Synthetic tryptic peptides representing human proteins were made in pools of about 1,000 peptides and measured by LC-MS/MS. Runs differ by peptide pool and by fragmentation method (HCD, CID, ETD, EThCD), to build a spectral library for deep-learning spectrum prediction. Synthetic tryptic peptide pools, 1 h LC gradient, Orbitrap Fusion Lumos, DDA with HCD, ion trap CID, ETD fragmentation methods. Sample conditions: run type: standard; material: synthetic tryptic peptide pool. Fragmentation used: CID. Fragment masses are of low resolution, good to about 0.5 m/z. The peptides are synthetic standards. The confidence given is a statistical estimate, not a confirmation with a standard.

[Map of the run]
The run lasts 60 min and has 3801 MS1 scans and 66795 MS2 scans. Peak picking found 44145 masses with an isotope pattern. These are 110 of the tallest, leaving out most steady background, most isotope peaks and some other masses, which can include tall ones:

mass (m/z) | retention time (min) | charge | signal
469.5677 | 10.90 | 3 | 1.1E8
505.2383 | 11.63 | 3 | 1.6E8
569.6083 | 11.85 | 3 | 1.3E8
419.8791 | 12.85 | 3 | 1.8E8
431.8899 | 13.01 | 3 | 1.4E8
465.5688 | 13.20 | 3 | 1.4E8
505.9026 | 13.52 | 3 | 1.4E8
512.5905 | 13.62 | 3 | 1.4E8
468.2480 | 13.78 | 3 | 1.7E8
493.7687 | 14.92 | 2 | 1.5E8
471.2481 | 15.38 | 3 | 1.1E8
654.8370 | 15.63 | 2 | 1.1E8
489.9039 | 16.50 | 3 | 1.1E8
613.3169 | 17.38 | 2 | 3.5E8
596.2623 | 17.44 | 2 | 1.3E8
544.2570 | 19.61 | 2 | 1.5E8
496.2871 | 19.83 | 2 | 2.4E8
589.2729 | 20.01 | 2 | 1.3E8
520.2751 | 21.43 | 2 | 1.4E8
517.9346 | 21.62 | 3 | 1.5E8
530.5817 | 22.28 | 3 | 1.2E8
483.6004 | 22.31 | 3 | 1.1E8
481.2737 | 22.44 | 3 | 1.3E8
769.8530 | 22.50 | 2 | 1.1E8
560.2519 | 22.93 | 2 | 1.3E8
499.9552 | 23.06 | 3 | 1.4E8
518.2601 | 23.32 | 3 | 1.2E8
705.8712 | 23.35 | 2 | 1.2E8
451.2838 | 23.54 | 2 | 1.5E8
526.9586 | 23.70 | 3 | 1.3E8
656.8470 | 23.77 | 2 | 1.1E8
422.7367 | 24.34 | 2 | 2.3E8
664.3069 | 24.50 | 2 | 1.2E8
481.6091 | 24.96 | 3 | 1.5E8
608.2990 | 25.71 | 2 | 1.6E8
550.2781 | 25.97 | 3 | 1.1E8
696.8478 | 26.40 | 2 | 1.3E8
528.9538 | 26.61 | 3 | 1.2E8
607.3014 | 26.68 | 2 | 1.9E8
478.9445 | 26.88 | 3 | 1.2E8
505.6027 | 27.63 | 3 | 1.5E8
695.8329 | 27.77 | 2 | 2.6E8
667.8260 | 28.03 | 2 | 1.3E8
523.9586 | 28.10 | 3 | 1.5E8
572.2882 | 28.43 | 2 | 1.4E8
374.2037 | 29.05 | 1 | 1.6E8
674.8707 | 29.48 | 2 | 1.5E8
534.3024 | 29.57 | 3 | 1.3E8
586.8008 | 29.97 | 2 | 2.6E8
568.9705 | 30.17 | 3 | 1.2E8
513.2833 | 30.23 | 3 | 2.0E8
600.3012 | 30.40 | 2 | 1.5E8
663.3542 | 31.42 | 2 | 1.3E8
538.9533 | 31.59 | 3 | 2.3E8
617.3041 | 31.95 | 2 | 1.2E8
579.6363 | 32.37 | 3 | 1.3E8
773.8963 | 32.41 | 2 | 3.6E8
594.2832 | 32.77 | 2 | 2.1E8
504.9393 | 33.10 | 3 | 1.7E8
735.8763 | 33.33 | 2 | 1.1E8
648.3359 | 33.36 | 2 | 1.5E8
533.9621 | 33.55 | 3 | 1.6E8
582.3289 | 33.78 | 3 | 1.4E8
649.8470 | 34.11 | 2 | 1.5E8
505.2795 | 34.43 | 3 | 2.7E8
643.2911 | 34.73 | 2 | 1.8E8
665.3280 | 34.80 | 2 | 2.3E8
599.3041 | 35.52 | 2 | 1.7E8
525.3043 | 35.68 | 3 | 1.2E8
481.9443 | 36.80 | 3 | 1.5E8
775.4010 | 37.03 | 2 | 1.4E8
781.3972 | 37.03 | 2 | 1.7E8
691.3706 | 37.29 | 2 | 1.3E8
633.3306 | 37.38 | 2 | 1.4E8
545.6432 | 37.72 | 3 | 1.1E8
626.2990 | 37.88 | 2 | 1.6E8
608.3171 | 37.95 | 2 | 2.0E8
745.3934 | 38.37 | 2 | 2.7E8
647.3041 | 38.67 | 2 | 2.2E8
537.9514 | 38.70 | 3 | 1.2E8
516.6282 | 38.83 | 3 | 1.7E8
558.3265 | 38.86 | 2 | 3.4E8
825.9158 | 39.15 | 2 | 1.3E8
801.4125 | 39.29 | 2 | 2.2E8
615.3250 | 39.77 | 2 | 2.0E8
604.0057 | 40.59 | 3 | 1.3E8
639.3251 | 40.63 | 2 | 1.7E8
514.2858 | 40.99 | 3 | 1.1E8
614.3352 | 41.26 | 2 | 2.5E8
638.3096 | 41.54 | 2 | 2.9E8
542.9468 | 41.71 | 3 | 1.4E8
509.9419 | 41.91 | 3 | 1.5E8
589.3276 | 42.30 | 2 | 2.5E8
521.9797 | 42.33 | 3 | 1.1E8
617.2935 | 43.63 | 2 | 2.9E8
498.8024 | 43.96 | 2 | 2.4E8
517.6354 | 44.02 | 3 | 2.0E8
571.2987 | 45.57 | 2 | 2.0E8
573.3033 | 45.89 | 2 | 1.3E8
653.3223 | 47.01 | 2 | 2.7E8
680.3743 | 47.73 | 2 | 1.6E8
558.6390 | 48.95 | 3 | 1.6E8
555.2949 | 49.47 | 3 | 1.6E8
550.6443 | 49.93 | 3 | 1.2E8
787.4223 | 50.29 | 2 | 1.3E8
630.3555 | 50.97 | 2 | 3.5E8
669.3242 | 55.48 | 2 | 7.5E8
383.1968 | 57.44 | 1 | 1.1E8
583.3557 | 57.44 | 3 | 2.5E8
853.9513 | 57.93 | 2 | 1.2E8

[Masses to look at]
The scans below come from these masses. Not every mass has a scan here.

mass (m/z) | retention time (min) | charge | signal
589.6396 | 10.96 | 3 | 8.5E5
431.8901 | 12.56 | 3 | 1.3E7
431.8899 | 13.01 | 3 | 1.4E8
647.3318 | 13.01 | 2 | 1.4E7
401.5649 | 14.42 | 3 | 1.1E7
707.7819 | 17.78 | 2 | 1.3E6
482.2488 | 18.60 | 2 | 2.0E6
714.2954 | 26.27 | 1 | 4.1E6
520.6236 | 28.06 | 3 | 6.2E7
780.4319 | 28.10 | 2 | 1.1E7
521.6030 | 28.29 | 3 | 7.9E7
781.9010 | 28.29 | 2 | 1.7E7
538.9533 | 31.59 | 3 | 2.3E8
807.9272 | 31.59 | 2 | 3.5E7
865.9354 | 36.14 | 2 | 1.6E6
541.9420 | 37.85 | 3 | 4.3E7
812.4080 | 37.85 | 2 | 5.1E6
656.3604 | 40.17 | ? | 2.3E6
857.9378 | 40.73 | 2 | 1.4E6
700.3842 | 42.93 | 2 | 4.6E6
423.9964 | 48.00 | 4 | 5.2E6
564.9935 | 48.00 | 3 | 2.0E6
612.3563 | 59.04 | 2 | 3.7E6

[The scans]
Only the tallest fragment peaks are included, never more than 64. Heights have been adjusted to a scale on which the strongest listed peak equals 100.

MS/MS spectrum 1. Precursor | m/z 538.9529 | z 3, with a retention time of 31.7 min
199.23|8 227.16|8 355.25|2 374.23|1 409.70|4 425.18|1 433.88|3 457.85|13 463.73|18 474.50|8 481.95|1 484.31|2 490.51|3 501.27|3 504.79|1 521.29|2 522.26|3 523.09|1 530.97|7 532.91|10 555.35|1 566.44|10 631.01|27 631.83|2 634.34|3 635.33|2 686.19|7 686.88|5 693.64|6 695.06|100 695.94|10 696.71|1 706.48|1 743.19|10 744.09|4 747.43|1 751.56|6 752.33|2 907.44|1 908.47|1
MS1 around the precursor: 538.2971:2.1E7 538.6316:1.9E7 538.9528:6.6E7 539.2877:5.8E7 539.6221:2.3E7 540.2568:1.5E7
Assignment: LLQEALEAEERGTR, 99%
Assignments: 199.23 a2; 227.16 b2; 355.25 b3; 409.70 y7²⁺; 463.73 y12³⁺; 474.50 y8²⁺; 530.97 y9²⁺; 532.91 precursor-H2O³⁺; 566.44 y10²⁺; 631.01 y11²⁺; 695.06 y12²⁺; 743.19 y13-NH3²⁺; 751.56 y13²⁺

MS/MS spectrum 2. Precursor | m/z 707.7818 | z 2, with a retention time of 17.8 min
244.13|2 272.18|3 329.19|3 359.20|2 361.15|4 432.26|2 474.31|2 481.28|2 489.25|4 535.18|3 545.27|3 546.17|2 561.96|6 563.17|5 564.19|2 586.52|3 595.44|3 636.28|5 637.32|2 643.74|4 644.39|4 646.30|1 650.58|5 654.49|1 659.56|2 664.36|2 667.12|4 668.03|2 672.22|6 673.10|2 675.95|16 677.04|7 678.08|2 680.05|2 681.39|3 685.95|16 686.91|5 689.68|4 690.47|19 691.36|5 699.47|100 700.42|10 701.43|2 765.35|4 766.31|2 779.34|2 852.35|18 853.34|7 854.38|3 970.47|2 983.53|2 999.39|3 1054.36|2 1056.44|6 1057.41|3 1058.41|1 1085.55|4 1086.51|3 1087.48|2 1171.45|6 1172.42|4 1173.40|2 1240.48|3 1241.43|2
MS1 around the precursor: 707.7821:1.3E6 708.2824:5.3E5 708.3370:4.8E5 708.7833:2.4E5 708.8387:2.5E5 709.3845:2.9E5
Assignment: DQDGFSEM[Oxidation]QGER, 99%
Assignments: 244.13 b2; 359.20 b3; 361.15 y3; 489.25 y4; 535.18 a5; 545.27 b5-H2O; 563.17 b5; 564.19 b5 M+1; 636.28 y5; 637.32 y5 M+1; 765.35 y6; 766.31 y6 M+1; 852.35 y7; 853.34 y7 M+1; 999.39 y8; 1054.36 b9; 1056.44 y9; 1057.41 y9 M+1; 1171.45 y10; 1172.42 y10 M+1; 1240.48 b11; 1241.43 b11 M+1

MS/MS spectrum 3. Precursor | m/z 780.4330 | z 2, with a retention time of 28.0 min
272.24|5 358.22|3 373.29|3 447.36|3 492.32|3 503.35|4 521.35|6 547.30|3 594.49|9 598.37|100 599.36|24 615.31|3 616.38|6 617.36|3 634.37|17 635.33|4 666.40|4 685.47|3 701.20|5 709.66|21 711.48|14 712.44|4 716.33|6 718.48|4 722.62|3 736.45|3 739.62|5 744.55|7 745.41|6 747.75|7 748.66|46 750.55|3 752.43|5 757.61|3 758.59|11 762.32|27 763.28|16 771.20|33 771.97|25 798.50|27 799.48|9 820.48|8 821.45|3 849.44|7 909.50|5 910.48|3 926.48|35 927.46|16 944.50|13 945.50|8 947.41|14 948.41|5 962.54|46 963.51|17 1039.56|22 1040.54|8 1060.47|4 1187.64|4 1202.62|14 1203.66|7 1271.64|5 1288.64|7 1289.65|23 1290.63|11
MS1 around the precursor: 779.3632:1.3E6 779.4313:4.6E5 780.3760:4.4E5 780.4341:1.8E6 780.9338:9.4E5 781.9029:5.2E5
Assignment: AAKSYIQSLPQTPR, 99%
Assignments: 272.24 y2; 358.22 b4; 373.29 y3; 503.35 b5-H2O; 521.35 b5; 594.49 b11²⁺; 598.37 y5; 599.36 y5 M+1; 616.38 b6-H2O; 634.37 b6; 635.33 b6 M+1; 709.66 y12²⁺; 711.48 y6; 712.44 y6 M+1; 762.32 b7; 763.28 b7 M+1; 771.20 precursor-H2O²⁺; 798.50 y7; 799.48 y7 M+1; 849.44 b8; 909.50 y8-NH3; 910.48 y8-NH3 M+1; 926.48 y8; 927.46 y8 M+1; 944.50 b9-H2O; 962.54 b9; 963.51 b9 M+1; 1039.56 y9; 1040.54 y9 M+1; 1187.64 b11; 1202.62 y10; 1203.66 y10 M+1; 1288.64 b12; 1289.65 y11; 1290.63 y11 M+1

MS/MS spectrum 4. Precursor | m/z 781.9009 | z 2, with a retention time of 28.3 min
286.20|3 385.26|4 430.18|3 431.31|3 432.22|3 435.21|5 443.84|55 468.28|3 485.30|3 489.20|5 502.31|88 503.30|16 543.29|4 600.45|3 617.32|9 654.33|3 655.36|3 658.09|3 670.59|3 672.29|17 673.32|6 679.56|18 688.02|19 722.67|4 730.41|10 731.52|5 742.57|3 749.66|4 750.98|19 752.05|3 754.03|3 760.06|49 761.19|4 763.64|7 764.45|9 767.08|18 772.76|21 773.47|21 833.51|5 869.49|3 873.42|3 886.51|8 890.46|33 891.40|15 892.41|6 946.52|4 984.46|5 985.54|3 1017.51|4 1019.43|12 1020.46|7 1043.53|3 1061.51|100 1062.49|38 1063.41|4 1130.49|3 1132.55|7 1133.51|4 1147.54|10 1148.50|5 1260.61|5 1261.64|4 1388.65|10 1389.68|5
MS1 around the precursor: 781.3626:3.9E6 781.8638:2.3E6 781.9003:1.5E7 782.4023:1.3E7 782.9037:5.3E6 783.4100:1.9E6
Assignment: TSPLYDRLDAQGAR, 99%
Assignments: 431.31 y4; 443.84 y8²⁺; 485.30 y5-NH3; 502.31 y5; 503.30 y5 M+1; 617.32 y6; 688.02 y12²⁺; 730.41 y7; 772.76 precursor-H2O²⁺; 833.51 b7; 869.49 y8-NH3; 886.51 y8; 946.52 b8; 984.46 y9-NH3; 985.54 y9-NH3 M+1; 1043.53 b9-H2O; 1061.51 b9; 1062.49 b9 M+1; 1132.55 b10; 1133.51 b10 M+1; 1147.54 y10-NH3; 1148.50 y10-NH3 M+1; 1388.65 b13; 1389.68 b13 M+1

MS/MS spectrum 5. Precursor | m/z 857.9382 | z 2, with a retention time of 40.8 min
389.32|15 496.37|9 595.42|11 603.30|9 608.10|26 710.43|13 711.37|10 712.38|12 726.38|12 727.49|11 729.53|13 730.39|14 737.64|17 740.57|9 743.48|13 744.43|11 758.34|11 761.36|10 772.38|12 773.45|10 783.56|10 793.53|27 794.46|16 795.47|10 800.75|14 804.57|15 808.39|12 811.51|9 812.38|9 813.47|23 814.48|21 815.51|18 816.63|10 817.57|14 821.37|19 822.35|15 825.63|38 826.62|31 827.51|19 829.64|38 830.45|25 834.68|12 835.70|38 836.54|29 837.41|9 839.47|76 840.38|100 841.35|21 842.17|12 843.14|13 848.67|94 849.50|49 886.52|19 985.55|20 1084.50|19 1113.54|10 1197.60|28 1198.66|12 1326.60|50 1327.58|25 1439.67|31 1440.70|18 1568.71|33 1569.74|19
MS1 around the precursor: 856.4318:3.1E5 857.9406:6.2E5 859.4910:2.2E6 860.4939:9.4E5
Assignment: [Gln->pyro-Glu]-QEMETQVRVLELEK, 99%
Assignments: 389.32 y3; 608.10 y10²⁺; 712.38 y6-H2O or b6-H2O; 730.39 y6; 812.38 b7-NH3; 848.67 precursor-H2O²⁺; 886.52 y7; 985.55 y8; 1084.50 b9; 1113.54 y9; 1197.60 b10; 1198.66 b10 M+1; 1326.60 b11; 1327.58 b11 M+1; 1439.67 b12; 1440.70 b12 M+1; 1568.71 b13; 1569.74 b13 M+1

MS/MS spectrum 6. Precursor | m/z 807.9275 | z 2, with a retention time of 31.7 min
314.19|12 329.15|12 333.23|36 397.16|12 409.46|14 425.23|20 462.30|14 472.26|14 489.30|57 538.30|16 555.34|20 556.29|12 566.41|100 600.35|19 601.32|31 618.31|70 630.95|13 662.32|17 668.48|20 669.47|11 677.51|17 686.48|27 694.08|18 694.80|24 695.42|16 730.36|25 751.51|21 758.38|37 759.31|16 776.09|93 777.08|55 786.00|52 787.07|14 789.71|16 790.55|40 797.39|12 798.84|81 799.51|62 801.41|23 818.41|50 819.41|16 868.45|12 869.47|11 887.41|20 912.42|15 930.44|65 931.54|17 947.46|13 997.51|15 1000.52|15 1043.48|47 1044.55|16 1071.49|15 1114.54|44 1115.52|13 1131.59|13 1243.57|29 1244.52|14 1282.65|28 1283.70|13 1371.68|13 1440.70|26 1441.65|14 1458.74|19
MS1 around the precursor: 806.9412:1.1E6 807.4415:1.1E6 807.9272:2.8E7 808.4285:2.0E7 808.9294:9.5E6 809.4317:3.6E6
Same neutral mass as scan 1, at another charge and at about the same time. Shared peaks include scan 1's y10²⁺, y11²⁺, y12²⁺ and y13²⁺.
Assignment: LLQEALEAEERGTR, 99%
Assignments: 333.23 y3; 472.26 y4-NH3; 489.30 y4; 538.30 b5-NH3; 555.34 b5; 566.41 y10²⁺; 600.35 y5-H2O; 601.32 y5-NH3; 618.31 y5; 630.95 y11²⁺; 668.48 b6; 669.47 b6 M+1; 694.80 y12²⁺; 730.36 y6-NH3; 751.51 y13²⁺; 797.39 b7; 798.84 precursor-H2O²⁺; 801.41 y7-NH3; 818.41 y7; 819.41 y7 M+1; 868.45 b8; 930.44 y8-NH3; 931.54 y8-NH3 M+1; 947.46 y8; 997.51 b9; 1043.48 y9-NH3; 1044.55 y9-NH3 M+1; 1114.54 y10-NH3; 1115.52 y10-NH3 M+1; 1131.59 y10; 1243.57 y11-NH3; 1244.52 y11-NH3 M+1; 1282.65 b11; 1283.70 b11 M+1; 1371.68 y12-NH3; 1440.70 b13; 1441.65 b13 M+1

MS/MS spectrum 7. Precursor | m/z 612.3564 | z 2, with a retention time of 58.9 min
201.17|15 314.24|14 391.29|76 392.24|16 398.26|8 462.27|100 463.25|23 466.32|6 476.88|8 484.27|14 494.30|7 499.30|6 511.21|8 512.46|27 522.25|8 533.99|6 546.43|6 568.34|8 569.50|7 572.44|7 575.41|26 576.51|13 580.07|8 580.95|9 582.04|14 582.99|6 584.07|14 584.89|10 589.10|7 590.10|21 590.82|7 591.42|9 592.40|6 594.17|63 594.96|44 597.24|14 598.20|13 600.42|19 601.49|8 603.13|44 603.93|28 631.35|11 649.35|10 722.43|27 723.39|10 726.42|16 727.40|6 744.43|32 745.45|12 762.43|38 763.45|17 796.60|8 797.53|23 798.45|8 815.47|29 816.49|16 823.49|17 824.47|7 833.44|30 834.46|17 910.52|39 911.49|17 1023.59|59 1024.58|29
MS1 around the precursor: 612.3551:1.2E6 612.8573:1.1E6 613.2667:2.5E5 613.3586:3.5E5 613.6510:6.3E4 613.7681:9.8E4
Assignment: SILSTFLAPFK, 99%
Assignments: 201.17 b2; 314.24 b3; 391.29 y3; 392.24 y3 M+1; 462.27 y4; 463.25 y4 M+1; 484.27 b5-H2O; 512.46 y9²⁺; 575.41 y5; 576.51 y5 M+1; 603.13 precursor-H2O²⁺; 631.35 b6-H2O; 649.35 b6; 722.43 y6; 723.39 y6 M+1; 744.43 b7-H2O; 745.45 b7-H2O M+1; 762.43 b7; 763.45 b7 M+1; 815.47 b8-H2O; 816.49 b8-H2O M+1; 823.49 y7; 824.47 y7 M+1; 833.44 b8; 834.46 b8 M+1; 910.52 y8; 911.49 y8 M+1; 1023.59 y9; 1024.58 y9 M+1

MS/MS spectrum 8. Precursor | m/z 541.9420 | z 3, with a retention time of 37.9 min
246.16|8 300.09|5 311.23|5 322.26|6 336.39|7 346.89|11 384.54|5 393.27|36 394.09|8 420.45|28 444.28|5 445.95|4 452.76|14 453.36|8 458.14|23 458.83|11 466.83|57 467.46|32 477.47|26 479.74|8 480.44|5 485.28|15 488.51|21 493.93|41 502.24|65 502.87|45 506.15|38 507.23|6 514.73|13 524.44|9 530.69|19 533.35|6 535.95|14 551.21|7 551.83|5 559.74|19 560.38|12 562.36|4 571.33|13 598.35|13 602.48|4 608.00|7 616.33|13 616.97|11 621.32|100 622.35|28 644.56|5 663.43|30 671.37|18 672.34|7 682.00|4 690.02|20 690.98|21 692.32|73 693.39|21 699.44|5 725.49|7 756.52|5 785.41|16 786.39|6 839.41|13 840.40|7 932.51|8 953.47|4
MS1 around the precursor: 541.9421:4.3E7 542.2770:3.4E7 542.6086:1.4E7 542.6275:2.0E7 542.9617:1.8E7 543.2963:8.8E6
Assignment: LRAC[Carbamidomethyl]GLNFADLM[Oxidation]AR, 99%
Assignments: 246.16 y2; 311.23 y5²⁺; 336.39 b6²⁺; 346.89 y6²⁺; 393.27 y3 or b7²⁺; 420.45 y7²⁺; 466.83 b8²⁺; 477.47 y8²⁺; 502.24 b9²⁺; 506.15 y4; 507.23 y4 M+1; 535.95 precursor-H2O³⁺; 559.74 b10²⁺; 562.36 y10²⁺; 616.33 b11²⁺; 621.32 y5; 622.35 y5 M+1; 671.37 b6; 672.34 b6 M+1; 690.02 b12²⁺; 692.32 y6; 693.39 y6 M+1; 725.49 b13²⁺; 785.41 b7; 786.39 b7 M+1; 839.41 y7; 840.40 y7 M+1; 932.51 b8; 953.47 y8

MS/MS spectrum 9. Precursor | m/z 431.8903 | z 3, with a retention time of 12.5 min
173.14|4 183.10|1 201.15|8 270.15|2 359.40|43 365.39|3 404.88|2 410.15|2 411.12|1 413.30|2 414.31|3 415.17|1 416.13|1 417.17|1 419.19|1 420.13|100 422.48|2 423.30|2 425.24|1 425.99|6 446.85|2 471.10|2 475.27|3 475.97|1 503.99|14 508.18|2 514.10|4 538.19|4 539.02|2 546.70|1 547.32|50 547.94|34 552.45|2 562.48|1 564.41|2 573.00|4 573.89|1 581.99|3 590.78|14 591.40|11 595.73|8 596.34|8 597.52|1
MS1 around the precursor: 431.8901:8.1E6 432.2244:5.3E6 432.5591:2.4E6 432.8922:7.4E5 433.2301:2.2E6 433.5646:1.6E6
Assignment: LSSGGGGGGTKYPR, 90%
Assignments: 201.15 b2; 270.15 b3-H2O; 425.99 precursor-H2O³⁺; 475.27 y10²⁺; 503.99 y11²⁺; 547.32 y12²⁺; 590.78 y13²⁺

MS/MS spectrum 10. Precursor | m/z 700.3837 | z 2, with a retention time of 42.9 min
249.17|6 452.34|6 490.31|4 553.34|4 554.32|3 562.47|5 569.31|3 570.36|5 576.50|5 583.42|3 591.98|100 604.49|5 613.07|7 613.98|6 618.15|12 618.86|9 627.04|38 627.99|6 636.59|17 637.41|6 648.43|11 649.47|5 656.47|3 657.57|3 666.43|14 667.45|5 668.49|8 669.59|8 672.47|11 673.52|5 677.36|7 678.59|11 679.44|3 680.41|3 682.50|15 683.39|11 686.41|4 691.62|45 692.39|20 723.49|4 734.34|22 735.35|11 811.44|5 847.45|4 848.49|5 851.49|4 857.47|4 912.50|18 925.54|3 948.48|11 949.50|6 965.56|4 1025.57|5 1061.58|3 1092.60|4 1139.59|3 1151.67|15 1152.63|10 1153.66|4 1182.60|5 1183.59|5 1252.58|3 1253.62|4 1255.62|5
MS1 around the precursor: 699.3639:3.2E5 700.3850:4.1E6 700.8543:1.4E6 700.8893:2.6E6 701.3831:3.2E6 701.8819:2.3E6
Assignment: GAPIITLGKNWTE, 99%
Assignments: 249.17 y2; 452.34 b5; 553.34 b6; 627.04 b12²⁺; 636.59 y11²⁺; 648.43 b7-H2O; 649.47 b7-H2O M+1; 666.43 b7; 667.45 b7 M+1; 677.36 y5; 691.62 precursor-H2O²⁺; 723.49 b8; 734.34 y6; 735.35 y6 M+1; 847.45 y7; 851.49 b9; 948.48 y8; 949.50 y8 M+1; 965.56 b10; 1061.58 y9; 1151.67 b11; 1152.63 b11 M+1; 1252.58 b12; 1253.62 y11-H2O

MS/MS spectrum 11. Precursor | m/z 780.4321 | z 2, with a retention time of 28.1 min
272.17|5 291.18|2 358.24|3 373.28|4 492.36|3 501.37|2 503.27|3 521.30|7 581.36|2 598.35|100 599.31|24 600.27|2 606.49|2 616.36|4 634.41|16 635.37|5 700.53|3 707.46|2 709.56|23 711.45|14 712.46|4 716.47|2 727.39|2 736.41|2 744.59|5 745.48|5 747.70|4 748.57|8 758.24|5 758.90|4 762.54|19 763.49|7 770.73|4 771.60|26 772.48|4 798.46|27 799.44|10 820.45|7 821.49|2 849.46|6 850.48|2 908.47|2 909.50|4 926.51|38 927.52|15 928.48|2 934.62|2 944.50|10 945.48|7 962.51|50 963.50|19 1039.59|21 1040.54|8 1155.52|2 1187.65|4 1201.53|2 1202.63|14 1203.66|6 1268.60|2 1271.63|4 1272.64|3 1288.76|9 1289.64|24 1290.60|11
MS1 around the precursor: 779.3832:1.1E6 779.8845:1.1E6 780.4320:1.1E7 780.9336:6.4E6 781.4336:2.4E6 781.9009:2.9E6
Same precursor as scan 3 and at about the same time. The peaks in common include that scan's y5, y6, y7, y8, y9, y10, y11 and y12²⁺.
Assignment: AAKSYIQSLPQTPR, 99%
Assignments: 272.17 y2; 358.24 b4; 373.28 y3; 501.37 y4; 503.27 b5-H2O; 521.30 b5; 581.36 y5-NH3; 598.35 y5; 599.31 y5 M+1; 616.36 b6-H2O; 634.41 b6; 635.37 b6 M+1; 709.56 y12²⁺; 711.45 y6; 712.46 y6 M+1; 762.54 b7; 763.49 b7 M+1; 771.60 precursor-H2O²⁺; 798.46 y7; 799.44 y7 M+1; 849.46 b8; 850.48 b8 M+1; 908.47 y8-H2O; 909.50 y8-NH3; 926.51 y8; 927.52 y8 M+1; 944.50 b9-H2O; 962.51 b9; 963.50 b9 M+1; 1039.59 y9; 1040.54 y9 M+1; 1187.65 b11; 1202.63 y10; 1203.66 y10 M+1; 1288.76 b12; 1289.64 y11; 1290.60 y11 M+1

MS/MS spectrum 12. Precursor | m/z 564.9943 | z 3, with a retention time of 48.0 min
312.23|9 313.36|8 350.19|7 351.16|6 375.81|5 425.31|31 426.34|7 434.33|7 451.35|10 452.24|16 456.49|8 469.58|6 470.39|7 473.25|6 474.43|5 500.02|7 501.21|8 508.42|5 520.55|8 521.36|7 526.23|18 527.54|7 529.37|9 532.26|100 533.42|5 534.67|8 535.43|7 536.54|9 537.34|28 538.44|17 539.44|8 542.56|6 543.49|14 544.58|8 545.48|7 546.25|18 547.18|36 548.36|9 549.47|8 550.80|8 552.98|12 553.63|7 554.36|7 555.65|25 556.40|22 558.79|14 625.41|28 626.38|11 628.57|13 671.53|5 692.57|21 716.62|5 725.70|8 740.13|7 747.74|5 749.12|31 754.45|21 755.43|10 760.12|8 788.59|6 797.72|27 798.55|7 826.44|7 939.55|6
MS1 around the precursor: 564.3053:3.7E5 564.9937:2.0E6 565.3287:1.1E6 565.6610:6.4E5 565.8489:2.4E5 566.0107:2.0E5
Assignment: VPIKWMALESILHR, 99%
Assignments: 312.23 y2; 425.31 y3; 426.34 y3 M+1; 434.33 y7²⁺; 532.26 y13³⁺; 625.41 y5; 626.38 y5 M+1; 628.57 y10²⁺; 692.57 y11²⁺; 749.12 y12²⁺; 754.45 y6; 760.12 b13²⁺; 797.72 y13²⁺; 826.44 b7; 939.55 b8

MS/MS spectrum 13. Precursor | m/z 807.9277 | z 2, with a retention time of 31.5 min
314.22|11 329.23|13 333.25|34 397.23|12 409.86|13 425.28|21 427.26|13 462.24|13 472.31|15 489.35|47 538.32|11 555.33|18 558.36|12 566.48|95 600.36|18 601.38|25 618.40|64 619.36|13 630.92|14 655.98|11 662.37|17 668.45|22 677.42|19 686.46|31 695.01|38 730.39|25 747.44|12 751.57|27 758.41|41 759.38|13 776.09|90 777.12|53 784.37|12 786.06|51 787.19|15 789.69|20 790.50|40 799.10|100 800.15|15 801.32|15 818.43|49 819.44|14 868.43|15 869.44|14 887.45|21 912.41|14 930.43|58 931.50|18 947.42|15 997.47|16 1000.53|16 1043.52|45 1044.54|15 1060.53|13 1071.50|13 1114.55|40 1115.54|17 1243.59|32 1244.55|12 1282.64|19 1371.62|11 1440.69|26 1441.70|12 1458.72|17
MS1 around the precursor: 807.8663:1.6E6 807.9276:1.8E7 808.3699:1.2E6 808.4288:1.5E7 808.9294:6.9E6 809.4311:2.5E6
Same precursor as scan 6 and at about the same time. Shared peaks include that scan's y4, y5, y7, y8, y10²⁺, y11²⁺, y12²⁺ and y13²⁺.
Assignment: LLQEALEAEERGTR, 99%
Assignments: 333.25 y3; 409.86 y7²⁺; 472.31 y4-NH3; 489.35 y4; 538.32 b5-NH3; 555.33 b5; 566.48 y10²⁺; 600.36 y5-H2O; 601.38 y5-NH3; 618.40 y5; 619.36 y5 M+1; 630.92 y11²⁺; 668.45 b6; 695.01 y12²⁺; 730.39 y6-NH3; 747.44 y6; 751.57 y13²⁺; 799.10 precursor-H2O²⁺; 818.43 y7; 819.44 y7 M+1; 868.43 b8; 930.43 y8-NH3; 931.50 y8-NH3 M+1; 947.42 y8; 997.47 b9; 1043.52 y9-NH3; 1044.54 y9-NH3 M+1; 1060.53 y9; 1282.64 b11; 1440.69 b13; 1441.70 b13 M+1

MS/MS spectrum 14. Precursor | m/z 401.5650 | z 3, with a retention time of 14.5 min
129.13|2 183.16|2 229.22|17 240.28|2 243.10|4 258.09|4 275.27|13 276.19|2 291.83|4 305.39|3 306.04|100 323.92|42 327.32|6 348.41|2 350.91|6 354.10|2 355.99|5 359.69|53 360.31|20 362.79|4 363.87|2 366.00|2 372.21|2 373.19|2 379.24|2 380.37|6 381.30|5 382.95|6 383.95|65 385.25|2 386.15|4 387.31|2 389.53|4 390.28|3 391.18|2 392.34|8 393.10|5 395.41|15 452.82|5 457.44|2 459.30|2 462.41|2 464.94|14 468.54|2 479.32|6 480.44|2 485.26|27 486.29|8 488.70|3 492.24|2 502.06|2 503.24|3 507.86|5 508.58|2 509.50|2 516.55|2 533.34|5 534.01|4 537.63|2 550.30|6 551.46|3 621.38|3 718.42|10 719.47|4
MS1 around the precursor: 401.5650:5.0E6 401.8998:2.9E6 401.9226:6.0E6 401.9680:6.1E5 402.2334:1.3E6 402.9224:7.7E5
Assignment: HHPLPAAGFKK, 99%
Assignments: 275.27 y2; 327.32 b6²⁺; 359.69 y7²⁺; 362.79 b7²⁺; 372.21 b3; 464.94 y9²⁺ or b9²⁺; 479.32 y4; 480.44 y4 M+1; 485.26 b4; 486.29 b4 M+1; 550.30 y5; 551.46 y5 M+1; 621.38 y6; 718.42 y7; 719.47 y7 M+1

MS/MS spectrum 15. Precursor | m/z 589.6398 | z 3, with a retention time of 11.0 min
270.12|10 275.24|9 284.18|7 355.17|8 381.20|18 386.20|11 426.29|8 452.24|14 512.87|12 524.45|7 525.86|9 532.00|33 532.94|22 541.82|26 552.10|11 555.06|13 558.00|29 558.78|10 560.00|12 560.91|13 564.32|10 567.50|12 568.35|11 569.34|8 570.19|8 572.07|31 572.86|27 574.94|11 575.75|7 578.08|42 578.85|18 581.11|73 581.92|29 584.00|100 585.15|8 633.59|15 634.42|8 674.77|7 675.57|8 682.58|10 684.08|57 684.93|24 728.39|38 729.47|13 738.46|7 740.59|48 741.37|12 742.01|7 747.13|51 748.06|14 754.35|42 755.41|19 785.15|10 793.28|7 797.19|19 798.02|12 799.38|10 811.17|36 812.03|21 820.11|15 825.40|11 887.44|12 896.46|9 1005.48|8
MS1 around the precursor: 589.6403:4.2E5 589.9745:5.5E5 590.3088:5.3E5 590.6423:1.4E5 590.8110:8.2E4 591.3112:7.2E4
Assignment: unassigned

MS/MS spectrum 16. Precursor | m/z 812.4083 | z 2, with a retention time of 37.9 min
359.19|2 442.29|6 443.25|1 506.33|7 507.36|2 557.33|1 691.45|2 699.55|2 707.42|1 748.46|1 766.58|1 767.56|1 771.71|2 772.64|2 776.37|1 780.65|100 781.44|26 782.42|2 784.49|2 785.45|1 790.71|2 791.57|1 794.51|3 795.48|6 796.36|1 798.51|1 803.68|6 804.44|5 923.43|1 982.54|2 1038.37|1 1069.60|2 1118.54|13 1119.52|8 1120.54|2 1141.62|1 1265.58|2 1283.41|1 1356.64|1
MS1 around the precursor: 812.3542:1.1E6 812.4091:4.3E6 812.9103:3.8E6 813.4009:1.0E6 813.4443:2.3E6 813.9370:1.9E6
Assignment: LRAC[Carbamidomethyl]GLNFADLM[Oxidation]AR, 60%; or another sequence or form, 40%
Assignments: 506.33 y4; 507.36 y4 M+1; 803.68 precursor-H2O²⁺; 1118.54 b10; 1119.52 b10 M+1

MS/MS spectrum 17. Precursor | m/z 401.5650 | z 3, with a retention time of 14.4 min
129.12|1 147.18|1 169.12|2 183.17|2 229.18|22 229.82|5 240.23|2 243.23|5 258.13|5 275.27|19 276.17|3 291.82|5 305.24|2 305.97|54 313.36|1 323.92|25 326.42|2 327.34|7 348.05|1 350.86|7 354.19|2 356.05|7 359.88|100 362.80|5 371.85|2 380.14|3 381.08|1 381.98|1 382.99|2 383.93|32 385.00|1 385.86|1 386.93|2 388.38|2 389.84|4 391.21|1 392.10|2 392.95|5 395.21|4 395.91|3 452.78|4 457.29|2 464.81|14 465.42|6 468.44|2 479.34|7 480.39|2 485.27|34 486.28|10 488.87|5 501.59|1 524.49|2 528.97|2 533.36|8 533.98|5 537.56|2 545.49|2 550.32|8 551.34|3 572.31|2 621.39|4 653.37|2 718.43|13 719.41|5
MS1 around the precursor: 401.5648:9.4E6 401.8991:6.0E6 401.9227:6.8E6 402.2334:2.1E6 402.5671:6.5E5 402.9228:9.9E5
Same precursor as scan 14 and at about the same time. Shared peaks include scan 14's b6²⁺, b7²⁺, y2, y4, y5, y6, y7 and y7²⁺.
Assignment: HHPLPAAGFKK, 99%
Assignments: 275.27 y2; 291.82 b5²⁺; 327.34 b6²⁺; 359.88 y7²⁺; 362.80 b7²⁺; 464.81 y9²⁺ or b9²⁺; 479.34 y4; 480.39 y4 M+1; 485.27 b4; 486.28 b4 M+1; 550.32 y5; 551.34 y5 M+1; 621.39 y6; 653.37 b6; 718.43 y7; 719.41 y7 M+1

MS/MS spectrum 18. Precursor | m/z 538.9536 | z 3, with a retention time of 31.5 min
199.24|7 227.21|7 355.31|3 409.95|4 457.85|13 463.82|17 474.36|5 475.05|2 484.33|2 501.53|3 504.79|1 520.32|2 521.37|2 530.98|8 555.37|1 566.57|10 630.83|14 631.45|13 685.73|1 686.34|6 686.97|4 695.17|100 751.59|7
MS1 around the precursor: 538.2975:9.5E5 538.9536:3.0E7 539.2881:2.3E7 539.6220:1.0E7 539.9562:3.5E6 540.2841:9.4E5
The same neutral mass as scan 6, in a different charge state and at about the same time. Shared peaks include scan 6's b5, y10²⁺, y11²⁺, y12²⁺ and y13²⁺.
Assignment: LLQEALEAEERGTR, 99%
Assignments: 199.24 a2; 227.21 b2; 355.31 b3; 409.95 y7²⁺; 457.85 y12-H2O³⁺; 463.82 y12³⁺; 474.36 y8²⁺; 484.33 b4; 501.53 y13³⁺; 530.98 y9²⁺; 555.37 b5; 566.57 y10²⁺; 630.83 y11²⁺; 695.17 y12²⁺; 751.59 y13²⁺

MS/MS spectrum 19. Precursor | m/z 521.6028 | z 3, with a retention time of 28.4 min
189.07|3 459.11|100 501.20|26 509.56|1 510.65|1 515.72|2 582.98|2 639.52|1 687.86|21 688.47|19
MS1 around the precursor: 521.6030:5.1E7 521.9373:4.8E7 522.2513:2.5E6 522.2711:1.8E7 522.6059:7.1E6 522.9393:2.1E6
Assignment: TSPLYDRLDAQGAR, 90%
Assignments: 189.07 b2; 459.11 y12³⁺; 501.20 y9²⁺; 515.72 precursor-H2O³⁺; 582.98 y10²⁺; 687.86 y12²⁺

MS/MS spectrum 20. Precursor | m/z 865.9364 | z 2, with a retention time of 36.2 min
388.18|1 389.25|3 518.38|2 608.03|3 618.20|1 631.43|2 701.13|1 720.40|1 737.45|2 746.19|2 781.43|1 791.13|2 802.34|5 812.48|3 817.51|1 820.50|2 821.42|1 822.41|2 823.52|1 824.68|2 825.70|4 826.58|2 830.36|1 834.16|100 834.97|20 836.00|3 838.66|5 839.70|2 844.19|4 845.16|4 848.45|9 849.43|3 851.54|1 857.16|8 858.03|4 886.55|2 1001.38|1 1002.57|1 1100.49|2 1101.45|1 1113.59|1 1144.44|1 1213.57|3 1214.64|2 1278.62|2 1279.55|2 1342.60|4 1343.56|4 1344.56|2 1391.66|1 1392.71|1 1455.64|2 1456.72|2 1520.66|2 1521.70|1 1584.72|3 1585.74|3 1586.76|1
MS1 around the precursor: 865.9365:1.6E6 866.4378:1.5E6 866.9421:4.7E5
Relative to scan 5, the neutral mass is about 16.00 Da heavier. Recurring here: scan 5's y3, y7 and y10²⁺. Shifted by that mass: scan 5's b9 to 1100.49, b10 to 1213.57, b11 to 1342.60, b12 to 1455.64, b13 to 1584.72.
Assignment: [Gln->pyro-Glu]-QEM[Oxidation]ETQVRVLELEK, 99%
Assignments: 389.25 y3; 518.38 y4; 608.03 y10²⁺; 746.19 b6; 857.16 precursor-H2O²⁺; 886.55 y7; 1001.38 b8; 1002.57 b8 M+1; 1100.49 b9; 1101.45 b9 M+1; 1213.57 b10; 1342.60 b11; 1343.56 b11 M+1; 1455.64 b12; 1456.72 b12 M+1; 1584.72 b13; 1585.74 b13 M+1

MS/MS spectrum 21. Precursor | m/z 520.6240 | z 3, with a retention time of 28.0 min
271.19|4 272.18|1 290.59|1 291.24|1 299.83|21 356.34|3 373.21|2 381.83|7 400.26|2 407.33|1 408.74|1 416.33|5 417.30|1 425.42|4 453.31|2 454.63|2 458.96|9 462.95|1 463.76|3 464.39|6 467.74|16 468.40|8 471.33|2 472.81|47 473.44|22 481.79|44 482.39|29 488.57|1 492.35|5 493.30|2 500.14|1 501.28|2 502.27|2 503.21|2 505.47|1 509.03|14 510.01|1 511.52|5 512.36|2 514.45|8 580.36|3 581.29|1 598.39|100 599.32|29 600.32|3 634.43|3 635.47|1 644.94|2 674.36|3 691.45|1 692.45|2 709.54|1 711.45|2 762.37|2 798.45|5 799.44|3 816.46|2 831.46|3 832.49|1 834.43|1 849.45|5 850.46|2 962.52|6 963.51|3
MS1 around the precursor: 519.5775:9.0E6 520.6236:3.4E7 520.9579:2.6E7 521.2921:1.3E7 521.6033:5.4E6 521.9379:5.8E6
Same neutral mass as scan 11, at another charge and at about the same time. Shared peaks include that scan's b6, b7, b8, b9, y3, y4, y5 and y7.
Assignment: AAKSYIQSLPQTPR, 99%
Assignments: 271.19 b3; 299.83 y5²⁺; 373.21 y3; 381.83 b7²⁺; 425.42 b8²⁺; 463.76 y8²⁺; 472.81 b9-H2O²⁺; 473.44 y12³⁺ or b9-NH3²⁺; 481.79 b9²⁺; 501.28 y4; 580.36 y5-H2O; 581.29 y5-H2O M+1; 598.39 y5; 599.32 y5 M+1; 634.43 b6; 635.47 b6 M+1; 762.37 b7; 798.45 y7; 799.44 y7 M+1; 831.46 b8-H2O; 832.49 b8-H2O M+1; 849.45 b8; 850.46 b8 M+1; 962.52 b9; 963.51 b9 M+1

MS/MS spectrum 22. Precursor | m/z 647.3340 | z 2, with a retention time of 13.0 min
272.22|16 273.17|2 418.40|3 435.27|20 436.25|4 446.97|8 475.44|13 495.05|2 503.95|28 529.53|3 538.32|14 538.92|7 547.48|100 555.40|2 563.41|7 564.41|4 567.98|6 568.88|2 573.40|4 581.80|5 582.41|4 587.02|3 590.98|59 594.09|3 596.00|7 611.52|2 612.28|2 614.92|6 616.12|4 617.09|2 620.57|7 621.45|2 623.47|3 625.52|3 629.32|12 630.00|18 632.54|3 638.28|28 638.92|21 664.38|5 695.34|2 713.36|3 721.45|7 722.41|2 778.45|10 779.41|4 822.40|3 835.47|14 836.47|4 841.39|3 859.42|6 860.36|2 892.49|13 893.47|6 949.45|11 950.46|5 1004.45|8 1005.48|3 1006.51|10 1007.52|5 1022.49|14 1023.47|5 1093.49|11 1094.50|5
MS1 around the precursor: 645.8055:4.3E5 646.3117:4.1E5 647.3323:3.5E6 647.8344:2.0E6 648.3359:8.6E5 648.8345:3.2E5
Same neutral mass as scan 9, in a different charge state and at about the same time. The peaks in common include that scan's y10²⁺, y11²⁺, y12²⁺ and y13²⁺.
Assignment: LSSGGGGGGTKYPR, 99%
Assignments: 272.22 y2; 435.27 y3; 436.25 y3 M+1; 446.97 y9²⁺; 475.44 y10²⁺; 503.95 y11²⁺; 538.32 y12-H2O²⁺; 547.48 y12²⁺; 563.41 y4; 573.40 b8; 590.98 y13²⁺; 612.28 b9-H2O; 638.28 precursor-H2O²⁺; 664.38 y5; 713.36 b10-H2O; 721.45 y6; 722.41 y6 M+1; 778.45 y7; 779.41 y7 M+1; 835.47 y8; 836.47 y8 M+1; 841.39 b11-H2O; 859.42 b11; 860.36 b11 M+1; 892.49 y9; 893.47 y9 M+1; 949.45 y10; 950.46 y10 M+1; 1004.45 b12-H2O; 1006.51 y11; 1007.52 y11 M+1; 1022.49 b12; 1023.47 b12 M+1; 1093.49 y12; 1094.50 y12 M+1

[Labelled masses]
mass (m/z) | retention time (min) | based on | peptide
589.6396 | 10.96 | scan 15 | not assigned
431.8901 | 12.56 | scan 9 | LSSGGGGGGTKYPR
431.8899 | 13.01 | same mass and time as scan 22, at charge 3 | LSSGGGGGGTKYPR
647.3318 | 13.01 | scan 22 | LSSGGGGGGTKYPR
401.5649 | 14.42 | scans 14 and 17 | HHPLPAAGFKK
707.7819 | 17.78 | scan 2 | DQDGFSEM[Oxidation]QGER
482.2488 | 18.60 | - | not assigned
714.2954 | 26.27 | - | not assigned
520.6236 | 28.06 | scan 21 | AAKSYIQSLPQTPR
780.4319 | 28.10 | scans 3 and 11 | AAKSYIQSLPQTPR
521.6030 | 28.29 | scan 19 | TSPLYDRLDAQGAR
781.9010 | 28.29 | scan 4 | TSPLYDRLDAQGAR
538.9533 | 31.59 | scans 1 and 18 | LLQEALEAEERGTR
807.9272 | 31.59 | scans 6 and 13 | LLQEALEAEERGTR
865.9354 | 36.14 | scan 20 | [Gln->pyro-Glu]-QEM[Oxidation]ETQVRVLELEK
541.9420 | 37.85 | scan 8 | LRAC[Carbamidomethyl]GLNFADLM[Oxidation]AR
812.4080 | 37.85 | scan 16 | LRAC[Carbamidomethyl]GLNFADLM[Oxidation]AR (uncertain)
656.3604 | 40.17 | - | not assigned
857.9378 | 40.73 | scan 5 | [Gln->pyro-Glu]-QEMETQVRVLELEK
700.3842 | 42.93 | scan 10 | GAPIITLGKNWTE
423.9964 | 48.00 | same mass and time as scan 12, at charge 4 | VPIKWMALESILHR
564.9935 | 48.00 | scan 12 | VPIKWMALESILHR
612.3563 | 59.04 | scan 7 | SILSTFLAPFK